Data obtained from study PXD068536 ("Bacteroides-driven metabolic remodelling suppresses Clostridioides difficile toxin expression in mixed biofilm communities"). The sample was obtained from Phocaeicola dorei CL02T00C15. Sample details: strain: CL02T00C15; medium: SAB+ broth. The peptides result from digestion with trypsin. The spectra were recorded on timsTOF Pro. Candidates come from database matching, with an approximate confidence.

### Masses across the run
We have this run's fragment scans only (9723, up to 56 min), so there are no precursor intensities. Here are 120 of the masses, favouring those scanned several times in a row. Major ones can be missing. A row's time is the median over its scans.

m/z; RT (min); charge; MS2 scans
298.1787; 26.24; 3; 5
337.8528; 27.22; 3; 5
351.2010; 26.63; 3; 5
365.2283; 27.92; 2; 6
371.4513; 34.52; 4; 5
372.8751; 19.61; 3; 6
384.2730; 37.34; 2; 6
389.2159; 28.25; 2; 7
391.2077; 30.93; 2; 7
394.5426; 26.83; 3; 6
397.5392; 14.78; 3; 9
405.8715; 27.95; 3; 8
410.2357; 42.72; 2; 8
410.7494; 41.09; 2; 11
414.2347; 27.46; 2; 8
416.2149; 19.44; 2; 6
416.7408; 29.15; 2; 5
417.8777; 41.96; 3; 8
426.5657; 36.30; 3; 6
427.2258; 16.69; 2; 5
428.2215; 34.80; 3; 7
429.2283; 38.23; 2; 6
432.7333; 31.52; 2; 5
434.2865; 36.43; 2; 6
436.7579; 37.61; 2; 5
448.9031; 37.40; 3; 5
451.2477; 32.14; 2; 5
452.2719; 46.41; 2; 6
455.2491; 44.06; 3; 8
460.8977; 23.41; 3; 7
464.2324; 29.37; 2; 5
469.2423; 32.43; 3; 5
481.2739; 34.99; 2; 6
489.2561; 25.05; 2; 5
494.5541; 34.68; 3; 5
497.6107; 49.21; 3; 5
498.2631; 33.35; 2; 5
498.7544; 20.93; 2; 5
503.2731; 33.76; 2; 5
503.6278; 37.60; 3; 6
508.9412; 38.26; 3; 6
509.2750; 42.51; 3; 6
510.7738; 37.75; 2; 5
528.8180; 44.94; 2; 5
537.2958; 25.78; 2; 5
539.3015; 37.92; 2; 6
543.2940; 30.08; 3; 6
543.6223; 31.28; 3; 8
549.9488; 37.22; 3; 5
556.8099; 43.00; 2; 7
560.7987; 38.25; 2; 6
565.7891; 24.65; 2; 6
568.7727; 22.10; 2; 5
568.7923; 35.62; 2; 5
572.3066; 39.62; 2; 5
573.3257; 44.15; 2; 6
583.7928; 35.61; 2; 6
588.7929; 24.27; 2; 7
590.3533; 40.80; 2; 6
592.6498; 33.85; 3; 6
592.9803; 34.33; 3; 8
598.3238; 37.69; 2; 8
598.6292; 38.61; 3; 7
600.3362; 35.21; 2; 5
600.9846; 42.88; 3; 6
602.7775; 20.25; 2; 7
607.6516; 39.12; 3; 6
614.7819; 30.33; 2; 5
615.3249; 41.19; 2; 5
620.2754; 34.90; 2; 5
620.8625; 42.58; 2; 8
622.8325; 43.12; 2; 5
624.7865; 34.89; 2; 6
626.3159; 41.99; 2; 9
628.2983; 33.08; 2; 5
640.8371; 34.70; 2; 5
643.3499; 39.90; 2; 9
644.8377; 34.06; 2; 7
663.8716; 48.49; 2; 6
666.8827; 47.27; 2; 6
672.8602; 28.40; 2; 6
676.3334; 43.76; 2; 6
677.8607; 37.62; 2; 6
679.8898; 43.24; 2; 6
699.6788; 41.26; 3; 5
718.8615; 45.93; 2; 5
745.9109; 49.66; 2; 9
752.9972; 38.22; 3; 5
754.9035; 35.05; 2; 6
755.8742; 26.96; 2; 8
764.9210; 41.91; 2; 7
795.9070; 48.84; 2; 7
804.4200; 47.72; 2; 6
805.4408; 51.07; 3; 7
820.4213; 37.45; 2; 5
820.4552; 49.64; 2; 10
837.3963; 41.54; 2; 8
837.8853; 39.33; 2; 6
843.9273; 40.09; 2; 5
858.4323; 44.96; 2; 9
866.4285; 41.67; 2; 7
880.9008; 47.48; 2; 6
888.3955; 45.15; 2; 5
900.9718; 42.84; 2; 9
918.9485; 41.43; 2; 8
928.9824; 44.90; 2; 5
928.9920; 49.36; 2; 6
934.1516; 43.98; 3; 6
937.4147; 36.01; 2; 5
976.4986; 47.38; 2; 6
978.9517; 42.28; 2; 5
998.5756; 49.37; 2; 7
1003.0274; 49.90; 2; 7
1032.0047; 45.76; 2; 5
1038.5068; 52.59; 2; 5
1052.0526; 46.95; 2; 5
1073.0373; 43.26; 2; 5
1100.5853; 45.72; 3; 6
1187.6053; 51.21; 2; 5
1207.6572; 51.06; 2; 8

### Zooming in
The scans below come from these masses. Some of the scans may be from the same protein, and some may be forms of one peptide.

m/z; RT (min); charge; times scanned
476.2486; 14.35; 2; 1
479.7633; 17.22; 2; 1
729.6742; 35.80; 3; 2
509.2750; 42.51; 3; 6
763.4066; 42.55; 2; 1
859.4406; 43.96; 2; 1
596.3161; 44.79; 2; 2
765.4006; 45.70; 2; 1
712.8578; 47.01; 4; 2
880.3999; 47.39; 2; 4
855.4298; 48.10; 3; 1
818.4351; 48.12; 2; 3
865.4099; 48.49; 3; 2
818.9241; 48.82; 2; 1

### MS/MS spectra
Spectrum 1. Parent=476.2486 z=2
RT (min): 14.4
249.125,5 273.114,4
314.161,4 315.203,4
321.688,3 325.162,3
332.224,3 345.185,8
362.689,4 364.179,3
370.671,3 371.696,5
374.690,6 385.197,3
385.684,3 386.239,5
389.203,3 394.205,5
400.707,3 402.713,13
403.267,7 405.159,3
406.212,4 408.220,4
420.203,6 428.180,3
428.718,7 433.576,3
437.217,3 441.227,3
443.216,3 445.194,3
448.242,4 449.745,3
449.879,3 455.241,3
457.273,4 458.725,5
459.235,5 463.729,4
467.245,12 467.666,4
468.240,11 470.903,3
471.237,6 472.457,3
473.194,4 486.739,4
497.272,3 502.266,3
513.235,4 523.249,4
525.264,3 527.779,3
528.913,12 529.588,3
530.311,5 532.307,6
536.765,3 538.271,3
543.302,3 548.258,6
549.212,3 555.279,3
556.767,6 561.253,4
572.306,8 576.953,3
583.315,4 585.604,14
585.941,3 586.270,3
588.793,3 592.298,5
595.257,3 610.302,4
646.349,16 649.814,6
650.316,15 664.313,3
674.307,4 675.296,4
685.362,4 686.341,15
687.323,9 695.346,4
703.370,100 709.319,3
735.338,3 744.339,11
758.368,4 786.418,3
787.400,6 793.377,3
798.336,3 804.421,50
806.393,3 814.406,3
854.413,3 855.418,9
Peaks accounted for:
- 332.224: y3
- 403.267: y4
- 532.307: y5
- 646.349: y6
- 703.370: y7
- 804.421: y8
- 402.713: y8²⁺
- 249.125: b2
- 315.203: y3-NH3
- 386.239: y4-NH3
- 685.362: y7-H2O
- 686.341: y7-NH3
- 786.418: y8-H2O
- 787.400: y8-NH3
- 394.205: y8-NH3²⁺
- 467.245: parent-H2O²⁺
Ranking:
- FTGNEAGKK, secure

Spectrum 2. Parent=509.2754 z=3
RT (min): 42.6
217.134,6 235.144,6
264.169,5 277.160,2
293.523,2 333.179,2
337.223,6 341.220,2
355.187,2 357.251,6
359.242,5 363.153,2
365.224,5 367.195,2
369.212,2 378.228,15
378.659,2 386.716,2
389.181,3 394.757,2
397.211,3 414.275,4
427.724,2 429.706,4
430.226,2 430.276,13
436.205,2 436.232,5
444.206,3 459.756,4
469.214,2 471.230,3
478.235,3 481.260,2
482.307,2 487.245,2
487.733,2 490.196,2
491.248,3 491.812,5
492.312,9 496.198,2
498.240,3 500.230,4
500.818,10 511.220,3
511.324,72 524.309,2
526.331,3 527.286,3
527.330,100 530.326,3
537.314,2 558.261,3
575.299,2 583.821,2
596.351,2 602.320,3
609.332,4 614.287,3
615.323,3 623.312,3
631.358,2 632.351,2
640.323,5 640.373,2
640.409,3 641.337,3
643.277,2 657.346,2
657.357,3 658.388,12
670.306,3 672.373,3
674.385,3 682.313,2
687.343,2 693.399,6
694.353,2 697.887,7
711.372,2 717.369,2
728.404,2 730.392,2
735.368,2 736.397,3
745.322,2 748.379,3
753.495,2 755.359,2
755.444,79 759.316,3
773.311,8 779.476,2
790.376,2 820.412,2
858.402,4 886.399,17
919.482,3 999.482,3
Peaks accounted for:
- 359.242: y3
- 430.276: y4
- 527.330: y5
- 264.169: y5²⁺
- 640.409: y6
- 753.495: y7
- 640.373: y12²⁺
- 697.887: y13²⁺
- 490.196: b4
- 773.311: b7
- 886.399: b8
- 999.482: b9
- 745.322: a7
- 858.402: a8
- 397.211: int PGEL
Ranking:
- MDDKPGELIPAALR, secure

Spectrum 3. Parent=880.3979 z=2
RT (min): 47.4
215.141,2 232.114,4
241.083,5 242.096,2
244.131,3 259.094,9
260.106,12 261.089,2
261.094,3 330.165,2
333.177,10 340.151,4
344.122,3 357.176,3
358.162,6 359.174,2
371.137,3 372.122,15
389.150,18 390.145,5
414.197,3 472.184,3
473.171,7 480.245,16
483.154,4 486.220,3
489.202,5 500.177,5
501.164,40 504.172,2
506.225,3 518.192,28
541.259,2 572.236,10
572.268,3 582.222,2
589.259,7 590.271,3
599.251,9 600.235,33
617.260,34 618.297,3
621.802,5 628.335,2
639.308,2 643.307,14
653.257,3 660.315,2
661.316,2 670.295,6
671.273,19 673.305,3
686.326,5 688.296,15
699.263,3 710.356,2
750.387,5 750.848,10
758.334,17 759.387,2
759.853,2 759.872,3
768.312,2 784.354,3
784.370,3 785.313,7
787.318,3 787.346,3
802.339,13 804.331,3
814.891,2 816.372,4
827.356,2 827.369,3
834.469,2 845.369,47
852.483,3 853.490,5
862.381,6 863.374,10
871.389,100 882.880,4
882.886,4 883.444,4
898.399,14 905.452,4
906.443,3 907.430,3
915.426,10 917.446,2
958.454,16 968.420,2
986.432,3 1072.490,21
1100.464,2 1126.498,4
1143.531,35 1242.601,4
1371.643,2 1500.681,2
Peaks accounted for:
- 333.177: y3
- 480.245: y4
- 643.307: y5
- 758.334: y6
- 845.369: y7
- 958.454: y8
- 1072.490: y9
- 1143.531: y10
- 572.268: y10²⁺
- 1242.601: y11
- 621.802: y11²⁺
- 1371.643: y12
- 686.326: y12²⁺
- 1500.681: y13
- 750.848: y13²⁺
- 816.372: y14²⁺
- 260.106: b2
- 389.150: b3
- 518.192: b4
- 617.260: b5
- 688.296: b6
- 802.339: b7
- 915.426: b8
- 244.131: y2-H2O
- 827.356: y7-H2O
- 1126.498: y10-NH3
- 242.096: b2-H2O
- 371.137: b3-H2O
- 372.122: b3-NH3
- 500.177: b4-H2O
- 501.164: b4-NH3
- 599.251: b5-H2O
- 600.235: b5-NH3
- 671.273: b6-NH3
- 785.313: b7-NH3
- 898.399: b8-NH3
- 1100.464: b10-NH3
- 232.114: a2
- 871.389: parent-H2O²⁺
- 241.083: int EE-H2O
- 259.094: int EE
- 261.089: int ME
- 340.151: int EEV-H2O
- 358.162: int EEV
- 414.197: int EVAN
- 489.202: int MEEV
Ranking:
- QMEEVANISDYFADK, secure

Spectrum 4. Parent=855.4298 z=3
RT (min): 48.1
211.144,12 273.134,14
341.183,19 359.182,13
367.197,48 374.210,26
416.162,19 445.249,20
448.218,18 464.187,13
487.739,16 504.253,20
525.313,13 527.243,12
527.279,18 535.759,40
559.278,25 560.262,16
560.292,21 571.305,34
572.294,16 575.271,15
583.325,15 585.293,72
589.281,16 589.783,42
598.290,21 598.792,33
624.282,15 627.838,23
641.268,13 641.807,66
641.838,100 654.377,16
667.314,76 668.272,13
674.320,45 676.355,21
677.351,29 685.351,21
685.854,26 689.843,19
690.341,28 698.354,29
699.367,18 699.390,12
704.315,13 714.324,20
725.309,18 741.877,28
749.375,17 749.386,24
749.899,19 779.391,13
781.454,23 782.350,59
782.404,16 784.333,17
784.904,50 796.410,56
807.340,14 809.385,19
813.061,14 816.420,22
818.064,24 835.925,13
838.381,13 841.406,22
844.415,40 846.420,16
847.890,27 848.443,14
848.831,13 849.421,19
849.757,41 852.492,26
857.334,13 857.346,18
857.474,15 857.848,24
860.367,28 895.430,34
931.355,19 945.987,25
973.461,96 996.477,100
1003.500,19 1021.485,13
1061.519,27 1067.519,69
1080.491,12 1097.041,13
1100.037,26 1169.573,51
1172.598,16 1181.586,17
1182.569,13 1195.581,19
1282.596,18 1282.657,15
Peaks accounted for:
- 367.197: y3
- 504.253: y4
- 667.314: y5
- 782.350: y6
- 895.430: y7
- 448.218: y7²⁺
- 996.477: y8
- 1067.519: y9
- 1195.581: y10
- 598.290: y10²⁺
- 1282.596: y11
- 641.807: y11²⁺
- 698.354: y12²⁺
- 796.410: y14²⁺
- 945.987: y17²⁺
- 1003.500: y18²⁺
- 211.144: b2
- 374.210: b3
- 445.249: b4
- 559.278: b5
- 674.320: b6
- 844.415: b8
- 973.461: b9
- 1169.573: b11
- 1282.657: b12
- 589.281: y10-H2O²⁺
- 589.783: y10-NH3²⁺
- 689.843: y12-NH3²⁺
- 714.324: b7-NH3
- 816.420: a8
- 849.421: parent-H2O³⁺
- 849.757: parent-NH3³⁺
- 690.341: y12-NH3²⁺ iso1
Ranking:
- LPYANN(+0.98)GLEPVISQATIDYHYGK, favoured
- PLYANN(+0.98)GLEPVISQATIDYHYGK, outside chance
These differ by one swap of neighbours.

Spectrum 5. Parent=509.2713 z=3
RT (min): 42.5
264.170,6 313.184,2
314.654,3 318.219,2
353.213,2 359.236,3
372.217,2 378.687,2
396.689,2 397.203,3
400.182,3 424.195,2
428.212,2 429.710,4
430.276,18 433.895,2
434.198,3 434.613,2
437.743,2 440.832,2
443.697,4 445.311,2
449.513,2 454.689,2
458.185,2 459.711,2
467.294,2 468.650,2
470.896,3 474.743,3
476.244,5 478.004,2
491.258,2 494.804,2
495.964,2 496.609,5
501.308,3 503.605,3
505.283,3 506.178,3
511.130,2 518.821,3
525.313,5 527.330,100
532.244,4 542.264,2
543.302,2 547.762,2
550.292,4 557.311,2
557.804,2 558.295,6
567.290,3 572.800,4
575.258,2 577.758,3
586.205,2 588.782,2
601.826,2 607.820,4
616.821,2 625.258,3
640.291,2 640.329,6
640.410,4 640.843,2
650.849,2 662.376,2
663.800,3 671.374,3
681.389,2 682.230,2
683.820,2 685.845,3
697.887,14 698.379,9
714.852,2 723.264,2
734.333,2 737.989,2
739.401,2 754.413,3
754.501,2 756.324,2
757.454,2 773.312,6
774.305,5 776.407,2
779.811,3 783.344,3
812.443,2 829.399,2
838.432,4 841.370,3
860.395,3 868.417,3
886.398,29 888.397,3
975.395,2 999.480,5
The same precursor as scan 2 and at about the same time. The peaks in common include scan 2's b8, b9, y3, y4, y5, y5²⁺, y6 and y13²⁺.
Peaks accounted for:
- 359.236: y3
- 430.276: y4
- 527.330: y5
- 264.170: y5²⁺
- 640.410: y6
- 518.821: y10²⁺
- 697.887: y13²⁺
- 773.312: b7
- 886.398: b8
- 443.697: b8²⁺
- 999.480: b9
- 503.605: parent-NH3³⁺
Ranking:
- MDDKPGELIPAALR, secure

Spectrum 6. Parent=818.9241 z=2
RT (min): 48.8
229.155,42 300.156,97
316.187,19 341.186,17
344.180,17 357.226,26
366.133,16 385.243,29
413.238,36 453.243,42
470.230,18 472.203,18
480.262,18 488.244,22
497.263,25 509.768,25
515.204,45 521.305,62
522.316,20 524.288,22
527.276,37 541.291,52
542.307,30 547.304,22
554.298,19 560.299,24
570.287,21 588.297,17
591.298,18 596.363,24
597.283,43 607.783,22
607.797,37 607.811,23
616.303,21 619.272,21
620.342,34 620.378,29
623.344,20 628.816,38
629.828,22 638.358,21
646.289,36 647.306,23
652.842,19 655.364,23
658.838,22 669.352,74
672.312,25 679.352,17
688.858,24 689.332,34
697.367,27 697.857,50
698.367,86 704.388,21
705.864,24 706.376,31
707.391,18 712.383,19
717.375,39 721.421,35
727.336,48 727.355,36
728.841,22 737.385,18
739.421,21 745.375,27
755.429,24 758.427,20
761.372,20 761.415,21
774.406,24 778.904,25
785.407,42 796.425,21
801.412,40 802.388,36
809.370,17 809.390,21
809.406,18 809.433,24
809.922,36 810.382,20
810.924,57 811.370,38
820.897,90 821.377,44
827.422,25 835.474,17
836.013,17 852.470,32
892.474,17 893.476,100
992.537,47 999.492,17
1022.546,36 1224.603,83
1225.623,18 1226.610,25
Peaks accounted for:
- 521.305: y4
- 620.378: y5
- 721.421: y6
- 1022.546: y9
- 1224.603: y11
- 669.352: y12²⁺
- 697.857: y13²⁺
- 300.156: b3
- 413.238: b4
- 704.388: y6-NH3
- 688.858: y13-H2O²⁺
- 597.283: b6-H2O
- 385.243: a4
- 809.922: parent-H2O²⁺
Ranking:
- ELGLN(+0.98)SETATVFNLK, probable

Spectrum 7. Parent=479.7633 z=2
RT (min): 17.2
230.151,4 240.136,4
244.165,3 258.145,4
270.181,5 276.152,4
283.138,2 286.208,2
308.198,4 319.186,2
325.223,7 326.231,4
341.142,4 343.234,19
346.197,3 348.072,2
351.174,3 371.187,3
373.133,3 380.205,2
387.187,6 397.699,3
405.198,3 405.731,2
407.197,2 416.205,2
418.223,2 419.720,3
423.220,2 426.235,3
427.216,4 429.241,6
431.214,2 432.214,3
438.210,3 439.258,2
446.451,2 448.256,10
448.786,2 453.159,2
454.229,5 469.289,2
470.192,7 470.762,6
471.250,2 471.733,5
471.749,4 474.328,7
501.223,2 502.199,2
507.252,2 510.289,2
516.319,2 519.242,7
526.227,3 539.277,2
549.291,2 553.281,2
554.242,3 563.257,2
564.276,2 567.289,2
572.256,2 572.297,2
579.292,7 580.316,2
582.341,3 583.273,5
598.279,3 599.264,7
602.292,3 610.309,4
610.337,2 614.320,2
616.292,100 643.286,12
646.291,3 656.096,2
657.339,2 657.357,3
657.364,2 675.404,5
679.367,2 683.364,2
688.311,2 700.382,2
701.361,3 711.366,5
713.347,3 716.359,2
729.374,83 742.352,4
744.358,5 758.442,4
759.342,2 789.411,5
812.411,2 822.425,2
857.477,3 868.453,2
Peaks accounted for:
- 276.152: y2
- 405.198: y3
- 519.242: y4
- 616.292: y5
- 729.374: y6
- 857.477: y7
- 429.241: y7²⁺
- 230.151: b2
- 343.234: b3
- 683.364: b6
- 812.411: b7
- 258.145: y2-H2O
- 387.187: y3-H2O
- 501.223: y4-H2O
- 598.279: y5-H2O
- 599.264: y5-NH3
- 711.366: y6-H2O
- 325.223: b3-H2O
- 397.699: b7-H2O²⁺
- 470.762: parent-H2O²⁺
- 471.250: parent-NH3²⁺
- 373.133: int NEE
- 454.229: int LPNE
Ranking:
- TKLPNEEK, secure

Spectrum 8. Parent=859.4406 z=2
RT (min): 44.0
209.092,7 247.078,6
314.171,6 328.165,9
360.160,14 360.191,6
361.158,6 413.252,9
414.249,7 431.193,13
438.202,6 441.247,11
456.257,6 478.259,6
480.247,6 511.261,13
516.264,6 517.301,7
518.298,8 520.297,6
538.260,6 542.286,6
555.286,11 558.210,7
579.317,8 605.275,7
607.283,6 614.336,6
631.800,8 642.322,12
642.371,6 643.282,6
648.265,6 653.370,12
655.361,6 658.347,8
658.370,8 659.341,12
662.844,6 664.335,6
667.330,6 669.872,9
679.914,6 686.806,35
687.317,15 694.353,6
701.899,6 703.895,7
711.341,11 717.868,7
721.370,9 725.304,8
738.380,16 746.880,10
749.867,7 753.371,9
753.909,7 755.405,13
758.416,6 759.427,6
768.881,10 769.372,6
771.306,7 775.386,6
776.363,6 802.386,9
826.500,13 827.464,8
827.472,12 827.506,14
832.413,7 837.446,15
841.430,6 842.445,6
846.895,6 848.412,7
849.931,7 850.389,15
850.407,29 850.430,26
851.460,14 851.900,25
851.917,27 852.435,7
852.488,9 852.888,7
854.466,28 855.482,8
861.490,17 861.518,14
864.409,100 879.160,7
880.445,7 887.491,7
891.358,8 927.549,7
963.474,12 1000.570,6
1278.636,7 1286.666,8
Peaks accounted for:
- 480.247: y4
- 864.409: y8
- 963.474: y9
- 328.165: b3
- 441.247: b4
- 555.286: b5
- 642.322: b6
- 755.405: b7
- 854.466: b8
- 538.260: b5-NH3
- 738.380: b7-NH3
- 837.446: b8-NH3
- 413.252: a4
- 850.430: parent-H2O²⁺
Ranking:
- VNNLNSLVPGTEFEGK, favoured

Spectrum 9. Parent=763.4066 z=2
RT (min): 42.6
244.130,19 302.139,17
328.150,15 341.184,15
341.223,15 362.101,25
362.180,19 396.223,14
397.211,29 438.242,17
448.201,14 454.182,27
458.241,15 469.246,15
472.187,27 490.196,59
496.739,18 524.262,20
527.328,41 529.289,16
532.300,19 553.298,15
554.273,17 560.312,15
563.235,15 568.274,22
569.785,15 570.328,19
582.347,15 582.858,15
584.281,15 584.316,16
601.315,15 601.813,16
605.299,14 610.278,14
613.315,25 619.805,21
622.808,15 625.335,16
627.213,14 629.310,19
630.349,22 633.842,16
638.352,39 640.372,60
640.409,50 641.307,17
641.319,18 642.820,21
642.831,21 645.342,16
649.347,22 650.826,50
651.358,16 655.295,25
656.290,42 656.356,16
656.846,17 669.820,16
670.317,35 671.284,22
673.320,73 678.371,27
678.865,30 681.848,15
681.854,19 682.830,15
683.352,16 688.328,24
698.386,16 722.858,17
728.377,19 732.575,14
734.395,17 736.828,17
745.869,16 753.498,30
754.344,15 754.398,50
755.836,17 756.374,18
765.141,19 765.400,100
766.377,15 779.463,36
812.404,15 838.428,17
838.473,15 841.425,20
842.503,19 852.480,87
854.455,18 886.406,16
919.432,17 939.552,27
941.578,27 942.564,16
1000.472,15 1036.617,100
The same neutral mass as scan 2, at another charge and at about the same time. Shared peaks include scan 2's b4, b8, y5, y6, y7 and y12²⁺.
Peaks accounted for:
- 527.328: y5
- 640.409: y6
- 753.498: y7
- 939.552: y9
- 1036.617: y10
- 582.858: y11²⁺
- 640.372: y12²⁺
- 362.101: b3
- 490.196: b4
- 886.406: b8
- 584.281: b11²⁺
- 619.805: b12²⁺
- 472.187: b4-H2O
- 754.398: parent-H2O²⁺
- 341.184: int DKP
Ranking:
- MDDKPGELIPAALR, secure

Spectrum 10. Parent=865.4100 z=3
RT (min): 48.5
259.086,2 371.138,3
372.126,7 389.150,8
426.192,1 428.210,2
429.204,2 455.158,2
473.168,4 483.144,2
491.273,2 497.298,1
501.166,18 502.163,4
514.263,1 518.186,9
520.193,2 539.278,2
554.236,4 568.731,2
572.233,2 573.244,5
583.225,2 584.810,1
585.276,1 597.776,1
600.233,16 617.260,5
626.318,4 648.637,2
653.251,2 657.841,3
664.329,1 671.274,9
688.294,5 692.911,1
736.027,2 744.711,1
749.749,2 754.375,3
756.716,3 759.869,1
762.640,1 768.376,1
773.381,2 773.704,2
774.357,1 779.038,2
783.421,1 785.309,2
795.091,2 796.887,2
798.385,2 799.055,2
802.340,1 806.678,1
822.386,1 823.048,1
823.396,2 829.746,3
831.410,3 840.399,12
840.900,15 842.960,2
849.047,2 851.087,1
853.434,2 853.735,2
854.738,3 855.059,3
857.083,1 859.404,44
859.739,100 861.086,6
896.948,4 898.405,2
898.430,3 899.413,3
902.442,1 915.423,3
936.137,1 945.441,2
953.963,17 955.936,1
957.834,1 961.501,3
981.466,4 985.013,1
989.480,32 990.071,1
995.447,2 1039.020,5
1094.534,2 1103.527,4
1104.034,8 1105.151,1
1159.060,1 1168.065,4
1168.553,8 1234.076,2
Compared with scan 3, the neutral mass is about 834.43 Da heavier. Recurring here: scan 3's b3, b4, b5, b6, b7 and b8. Shifted by that mass, divided by the ion's charge: scan 3's y10²⁺ to 989.480 (y18²⁺ here), y11²⁺ to 1039.020 (y19²⁺ here), y12²⁺ to 1103.527 (y20²⁺ here), y13²⁺ to 1168.065 (y21²⁺ here).
Peaks accounted for:
- 539.278: y5
- 626.318: y6
- 754.375: y7
- 853.434: y8
- 491.273: y9²⁺
- 657.841: y12²⁺
- 796.887: y14²⁺
- 840.399: y15²⁺
- 896.948: y16²⁺
- 953.963: y17²⁺
- 989.480: y18²⁺
- 1039.020: y19²⁺
- 1103.527: y20²⁺
- 736.027: y20³⁺
- 1168.065: y21²⁺
- 779.038: y21³⁺
- 389.150: b3
- 518.186: b4
- 617.260: b5
- 688.294: b6
- 802.340: b7
- 915.423: b8
- 831.410: y15-H2O²⁺
- 945.441: y17-NH3²⁺
- 1094.534: y20-H2O²⁺
- 1159.060: y21-H2O²⁺
- 371.138: b3-H2O
- 372.126: b3-NH3
- 501.166: b4-NH3
- 600.233: b5-NH3
- 671.274: b6-NH3
- 785.309: b7-NH3
- 898.405: b8-NH3
- 859.404: parent-H2O³⁺
- 859.739: parent-NH3³⁺
- 840.900: y15²⁺ iso1
- 1104.034: y20²⁺ iso1
Ranking:
- QMEEVANISDYFADKVQSASYAK, secure

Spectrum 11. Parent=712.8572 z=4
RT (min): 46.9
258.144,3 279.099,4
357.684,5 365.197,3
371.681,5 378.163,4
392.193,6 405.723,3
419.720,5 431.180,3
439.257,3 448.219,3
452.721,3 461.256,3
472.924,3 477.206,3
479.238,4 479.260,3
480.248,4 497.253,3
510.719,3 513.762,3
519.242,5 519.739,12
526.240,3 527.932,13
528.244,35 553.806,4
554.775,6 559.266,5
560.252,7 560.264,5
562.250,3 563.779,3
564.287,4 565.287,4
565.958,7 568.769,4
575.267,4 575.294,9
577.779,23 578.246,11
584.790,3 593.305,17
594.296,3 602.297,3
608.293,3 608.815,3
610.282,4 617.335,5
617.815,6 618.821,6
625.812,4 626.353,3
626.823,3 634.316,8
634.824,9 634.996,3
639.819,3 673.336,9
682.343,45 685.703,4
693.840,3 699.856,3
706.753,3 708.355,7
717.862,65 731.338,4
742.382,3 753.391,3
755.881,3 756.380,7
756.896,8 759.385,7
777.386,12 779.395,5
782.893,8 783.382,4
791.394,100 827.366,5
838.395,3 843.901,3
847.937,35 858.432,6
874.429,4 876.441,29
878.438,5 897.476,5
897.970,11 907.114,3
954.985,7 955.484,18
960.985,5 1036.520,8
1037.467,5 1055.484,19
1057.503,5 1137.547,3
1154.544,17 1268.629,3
Peaks accounted for:
- 480.248: y4
- 779.395: y7
- 876.441: y8
- 617.815: y11²⁺
- 682.343: y12²⁺
- 717.862: y13²⁺
- 791.394: y14²⁺
- 527.932: y14³⁺
- 847.937: y15²⁺
- 897.476: y16²⁺
- 954.985: y17²⁺
- 1036.520: y18²⁺
- 907.114: y24³⁺
- 479.260: b4
- 593.305: b5
- 777.386: b7
- 1055.484: b9
- 528.244: b9²⁺
- 1154.544: b10
- 577.779: b10²⁺
- 634.316: b11²⁺
- 858.432: b23³⁺
- 258.144: y2-H2O
- 608.815: y11-H2O²⁺
- 782.893: y14-NH3²⁺
- 461.256: b4-H2O
- 575.294: b5-H2O
- 673.336: b6-NH3
- 759.385: b7-H2O
- 1037.467: b9-H2O
- 519.242: b9-H2O²⁺
- 519.739: b9-NH3²⁺
- 568.769: b10-H2O²⁺
- 625.812: b11-NH3²⁺
- 708.355: parent-H2O⁴⁺
- 279.099: int YD
- 365.197: int LHN
- 431.180: int AEET
- 562.250: int PSYDV
- 897.970: y16²⁺ iso1
Ranking:
- EVLHNPSYDVLFAEETKPGLEGFEK, secure

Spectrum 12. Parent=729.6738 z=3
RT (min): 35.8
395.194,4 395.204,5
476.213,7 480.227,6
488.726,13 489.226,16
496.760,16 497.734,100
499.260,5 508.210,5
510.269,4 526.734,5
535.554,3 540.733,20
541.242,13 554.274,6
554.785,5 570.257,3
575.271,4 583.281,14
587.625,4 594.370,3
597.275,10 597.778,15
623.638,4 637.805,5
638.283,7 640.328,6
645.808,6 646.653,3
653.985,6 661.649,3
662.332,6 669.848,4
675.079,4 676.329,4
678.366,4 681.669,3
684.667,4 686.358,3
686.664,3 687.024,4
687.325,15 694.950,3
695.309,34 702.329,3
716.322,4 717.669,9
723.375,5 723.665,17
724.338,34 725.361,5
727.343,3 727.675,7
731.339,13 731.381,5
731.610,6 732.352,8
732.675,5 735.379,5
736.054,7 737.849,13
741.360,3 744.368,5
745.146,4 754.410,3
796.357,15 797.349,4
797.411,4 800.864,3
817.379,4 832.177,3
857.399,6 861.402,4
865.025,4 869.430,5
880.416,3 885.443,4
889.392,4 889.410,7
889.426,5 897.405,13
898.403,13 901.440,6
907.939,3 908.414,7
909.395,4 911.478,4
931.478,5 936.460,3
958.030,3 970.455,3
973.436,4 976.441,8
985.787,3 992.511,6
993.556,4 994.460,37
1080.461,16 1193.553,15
Peaks accounted for:
- 395.204: y3
- 638.283: y5
- 695.309: y6
- 796.357: y7
- 897.405: y8
- 994.460: y9
- 497.734: y9²⁺
- 554.274: y10²⁺
- 510.269: b5
- 476.213: b8²⁺
- 1080.461: b9
- 540.733: b9²⁺
- 1193.553: b10
- 597.275: b10²⁺
- 645.808: b11²⁺
- 976.441: y9-H2O
- 488.726: y9-H2O²⁺
- 489.226: y9-NH3²⁺
- 687.325: b12-H2O²⁺
- 737.849: b13-H2O²⁺
- 723.665: parent-H2O³⁺
- 898.403: y8 iso1
Ranking:
- LASTHYYDELPTTGNEYGR, secure

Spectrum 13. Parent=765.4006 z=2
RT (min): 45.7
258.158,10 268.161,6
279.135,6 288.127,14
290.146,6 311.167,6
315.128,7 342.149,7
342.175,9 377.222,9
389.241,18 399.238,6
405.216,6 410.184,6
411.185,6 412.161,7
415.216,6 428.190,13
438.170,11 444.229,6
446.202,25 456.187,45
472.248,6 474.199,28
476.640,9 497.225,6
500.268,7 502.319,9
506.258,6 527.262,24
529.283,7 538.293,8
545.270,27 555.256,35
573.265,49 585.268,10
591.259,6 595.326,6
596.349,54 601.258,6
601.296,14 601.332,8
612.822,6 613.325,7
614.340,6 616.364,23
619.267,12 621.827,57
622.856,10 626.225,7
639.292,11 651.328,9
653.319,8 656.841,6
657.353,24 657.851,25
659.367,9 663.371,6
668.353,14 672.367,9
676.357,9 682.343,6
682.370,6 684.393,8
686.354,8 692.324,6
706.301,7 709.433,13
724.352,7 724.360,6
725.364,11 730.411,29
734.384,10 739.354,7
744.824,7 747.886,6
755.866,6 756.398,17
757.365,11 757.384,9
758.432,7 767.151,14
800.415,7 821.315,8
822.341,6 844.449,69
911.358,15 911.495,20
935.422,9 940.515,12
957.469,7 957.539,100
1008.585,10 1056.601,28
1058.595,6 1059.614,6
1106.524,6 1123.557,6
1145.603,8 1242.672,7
Peaks accounted for:
- 389.241: y3
- 502.319: y4
- 616.364: y5
- 730.411: y6
- 844.449: y7
- 957.539: y8
- 1056.601: y9
- 1242.672: y10
- 672.367: y11²⁺
- 474.199: b4
- 573.265: b5
- 686.354: b6
- 940.515: y8-NH3
- 613.325: y10-NH3²⁺
- 663.371: y11-H2O²⁺
- 456.187: b4-H2O
- 555.256: b5-H2O
- 668.353: b6-H2O
- 1123.557: b10-H2O
- 446.202: a4
- 545.270: a5
- 756.398: parent-H2O²⁺
- 342.175: int LNN
- 399.238: int WVL
Ranking:
- EGTWVLNNNIELK, secure

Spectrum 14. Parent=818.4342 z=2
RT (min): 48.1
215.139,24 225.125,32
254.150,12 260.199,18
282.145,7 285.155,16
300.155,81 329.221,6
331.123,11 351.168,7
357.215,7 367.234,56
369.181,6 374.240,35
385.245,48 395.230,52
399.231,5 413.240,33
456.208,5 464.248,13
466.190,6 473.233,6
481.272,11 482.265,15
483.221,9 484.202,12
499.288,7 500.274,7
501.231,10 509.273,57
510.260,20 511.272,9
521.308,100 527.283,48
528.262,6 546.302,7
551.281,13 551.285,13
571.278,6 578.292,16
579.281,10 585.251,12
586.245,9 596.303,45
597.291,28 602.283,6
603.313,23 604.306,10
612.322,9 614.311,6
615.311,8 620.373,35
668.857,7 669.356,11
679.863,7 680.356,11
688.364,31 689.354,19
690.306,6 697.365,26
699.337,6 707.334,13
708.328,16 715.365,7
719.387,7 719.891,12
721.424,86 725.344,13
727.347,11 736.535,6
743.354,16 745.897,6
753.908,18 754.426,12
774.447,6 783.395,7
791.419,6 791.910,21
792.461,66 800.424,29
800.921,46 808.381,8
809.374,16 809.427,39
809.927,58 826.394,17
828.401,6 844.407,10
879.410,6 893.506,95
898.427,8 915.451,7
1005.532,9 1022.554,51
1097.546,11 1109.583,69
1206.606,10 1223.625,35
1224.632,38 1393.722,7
Compared with scan 6, this peptide measures about 0.98 Da lighter. Shared peaks include that scan's b3, b4, y4, y5, y6 and y9. Shifted by that mass, divided by the ion's charge: that scan's y11 to 1223.625, y12²⁺ to 668.857, y13²⁺ to 697.365.
Peaks accounted for:
- 260.199: y2
- 374.240: y3
- 521.308: y4
- 620.373: y5
- 721.424: y6
- 792.461: y7
- 893.506: y8
- 1022.554: y9
- 1109.583: y10
- 1223.625: y11
- 612.322: y11²⁺
- 668.857: y12²⁺
- 1393.722: y13
- 697.365: y13²⁺
- 753.908: y14²⁺
- 300.155: b3
- 413.240: b4
- 527.283: b5
- 614.311: b6
- 743.354: b7
- 844.407: b8
- 915.451: b9
- 357.215: y3-NH3
- 774.447: y7-H2O
- 1005.532: y9-NH3
- 1206.606: y11-NH3
- 603.313: y11-H2O²⁺
- 688.364: y13-H2O²⁺
- 225.125: b2-H2O
- 282.145: b3-H2O
- 395.230: b4-H2O
- 509.273: b5-H2O
- 510.260: b5-NH3
- 596.303: b6-H2O
- 597.291: b6-NH3
- 725.344: b7-H2O
- 826.394: b8-H2O
- 898.427: b9-NH3
- 1097.546: b11-H2O
- 215.139: a2
- 385.245: a4
- 499.288: a5
- 715.365: a7
- 809.427: parent-H2O²⁺
- 809.927: parent-NH3²⁺
- 285.155: int GLN
- 331.123: int NSE
- 669.356: y12²⁺ iso1
- 1224.632: y11 iso1
Ranking:
- ELGLNSETATVFNLK, secure

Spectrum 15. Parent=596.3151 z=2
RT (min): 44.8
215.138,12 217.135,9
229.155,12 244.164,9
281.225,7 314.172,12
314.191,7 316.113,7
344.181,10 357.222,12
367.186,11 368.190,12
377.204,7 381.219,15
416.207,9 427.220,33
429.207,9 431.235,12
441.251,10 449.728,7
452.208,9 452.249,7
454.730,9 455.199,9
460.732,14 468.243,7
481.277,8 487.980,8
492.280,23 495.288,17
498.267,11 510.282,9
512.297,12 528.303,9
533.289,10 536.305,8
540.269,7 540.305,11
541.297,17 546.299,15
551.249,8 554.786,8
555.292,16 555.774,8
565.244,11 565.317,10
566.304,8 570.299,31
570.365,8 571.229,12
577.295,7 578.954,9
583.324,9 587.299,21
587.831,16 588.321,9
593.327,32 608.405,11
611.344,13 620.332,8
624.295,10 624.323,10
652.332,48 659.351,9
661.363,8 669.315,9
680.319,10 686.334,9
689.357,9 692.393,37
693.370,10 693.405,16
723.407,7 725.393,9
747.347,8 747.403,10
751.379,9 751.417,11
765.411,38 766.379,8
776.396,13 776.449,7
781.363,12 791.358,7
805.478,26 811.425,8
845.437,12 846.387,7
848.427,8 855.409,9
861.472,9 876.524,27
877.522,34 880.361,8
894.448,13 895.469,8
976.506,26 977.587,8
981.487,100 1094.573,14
Peaks accounted for:
- 381.219: y3
- 452.249: y4
- 652.332: y6
- 765.411: y7
- 894.448: y8
- 981.487: y9
- 1094.573: y10
- 427.220: b4
- 540.305: b5
- 611.344: b6
- 811.425: b8
- 747.403: y7-H2O
- 593.327: b6-H2O
- 314.172: int ELA
Ranking:
- PISELAEAFSK, secure

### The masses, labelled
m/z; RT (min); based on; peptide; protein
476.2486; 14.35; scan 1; FTGNEAGKK; pckA
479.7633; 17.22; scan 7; TKLPNEEK; rpsG
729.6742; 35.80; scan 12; LASTHYYDELPTTGNEYGR; Fumarate hydratase class I (A0A076IRW1)
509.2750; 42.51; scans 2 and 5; MDDKPGELIPAALR; Fumarate hydratase class I (A0A076IRW1)
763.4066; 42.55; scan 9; MDDKPGELIPAALR; Fumarate hydratase class I (A0A076IRW1)
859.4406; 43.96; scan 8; VNNLNSLVPGTEFEGK (uncertain); Superoxide dismutase (A0A5M5ZWD9), if the peptide is right
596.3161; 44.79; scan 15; PISELAEAFSK; leuS
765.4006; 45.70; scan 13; EGTWVLNNNIELK; Choice-of-anchor J domain-containing protein (A0AA95HSK8)
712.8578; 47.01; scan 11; EVLHNPSYDVLFAEETKPGLEGFEK; pckA
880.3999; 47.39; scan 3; QMEEVANISDYFADK; Uncharacterized protein (A0A076J3A5)
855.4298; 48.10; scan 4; LPYANN(+0.98)GLEPVISQATIDYHYGK (uncertain); Superoxide dismutase (A0A5M5ZWD9), if the peptide is right
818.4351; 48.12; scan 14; ELGLNSETATVFNLK; pckA
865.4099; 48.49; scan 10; QMEEVANISDYFADKVQSASYAK; Uncharacterized protein (A0A076J3A5)
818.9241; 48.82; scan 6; ELGLN(+0.98)SETATVFNLK; pckA

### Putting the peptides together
- Scans 1, 6, 11 and 14: 3 peptides of Phosphoenolpyruvate carboxykinase (ATP) (pckA, A0A5C6KYV7). These scans cover residues 16-40, 176-190 and 519-527 of its 535 residues.
- Scans 2, 5, 9 and 12: 2 peptides of Fumarate hydratase class I (CE91St7_21190, A0A076IRW1). These scans cover residues 247-265 and 338-351 of its 547 residues.
- Scans 3 and 10: 2 peptides of Uncharacterized protein (CE91St7_28620, A0A076J3A5). These scans cover residues 48-70 of its 124 residues.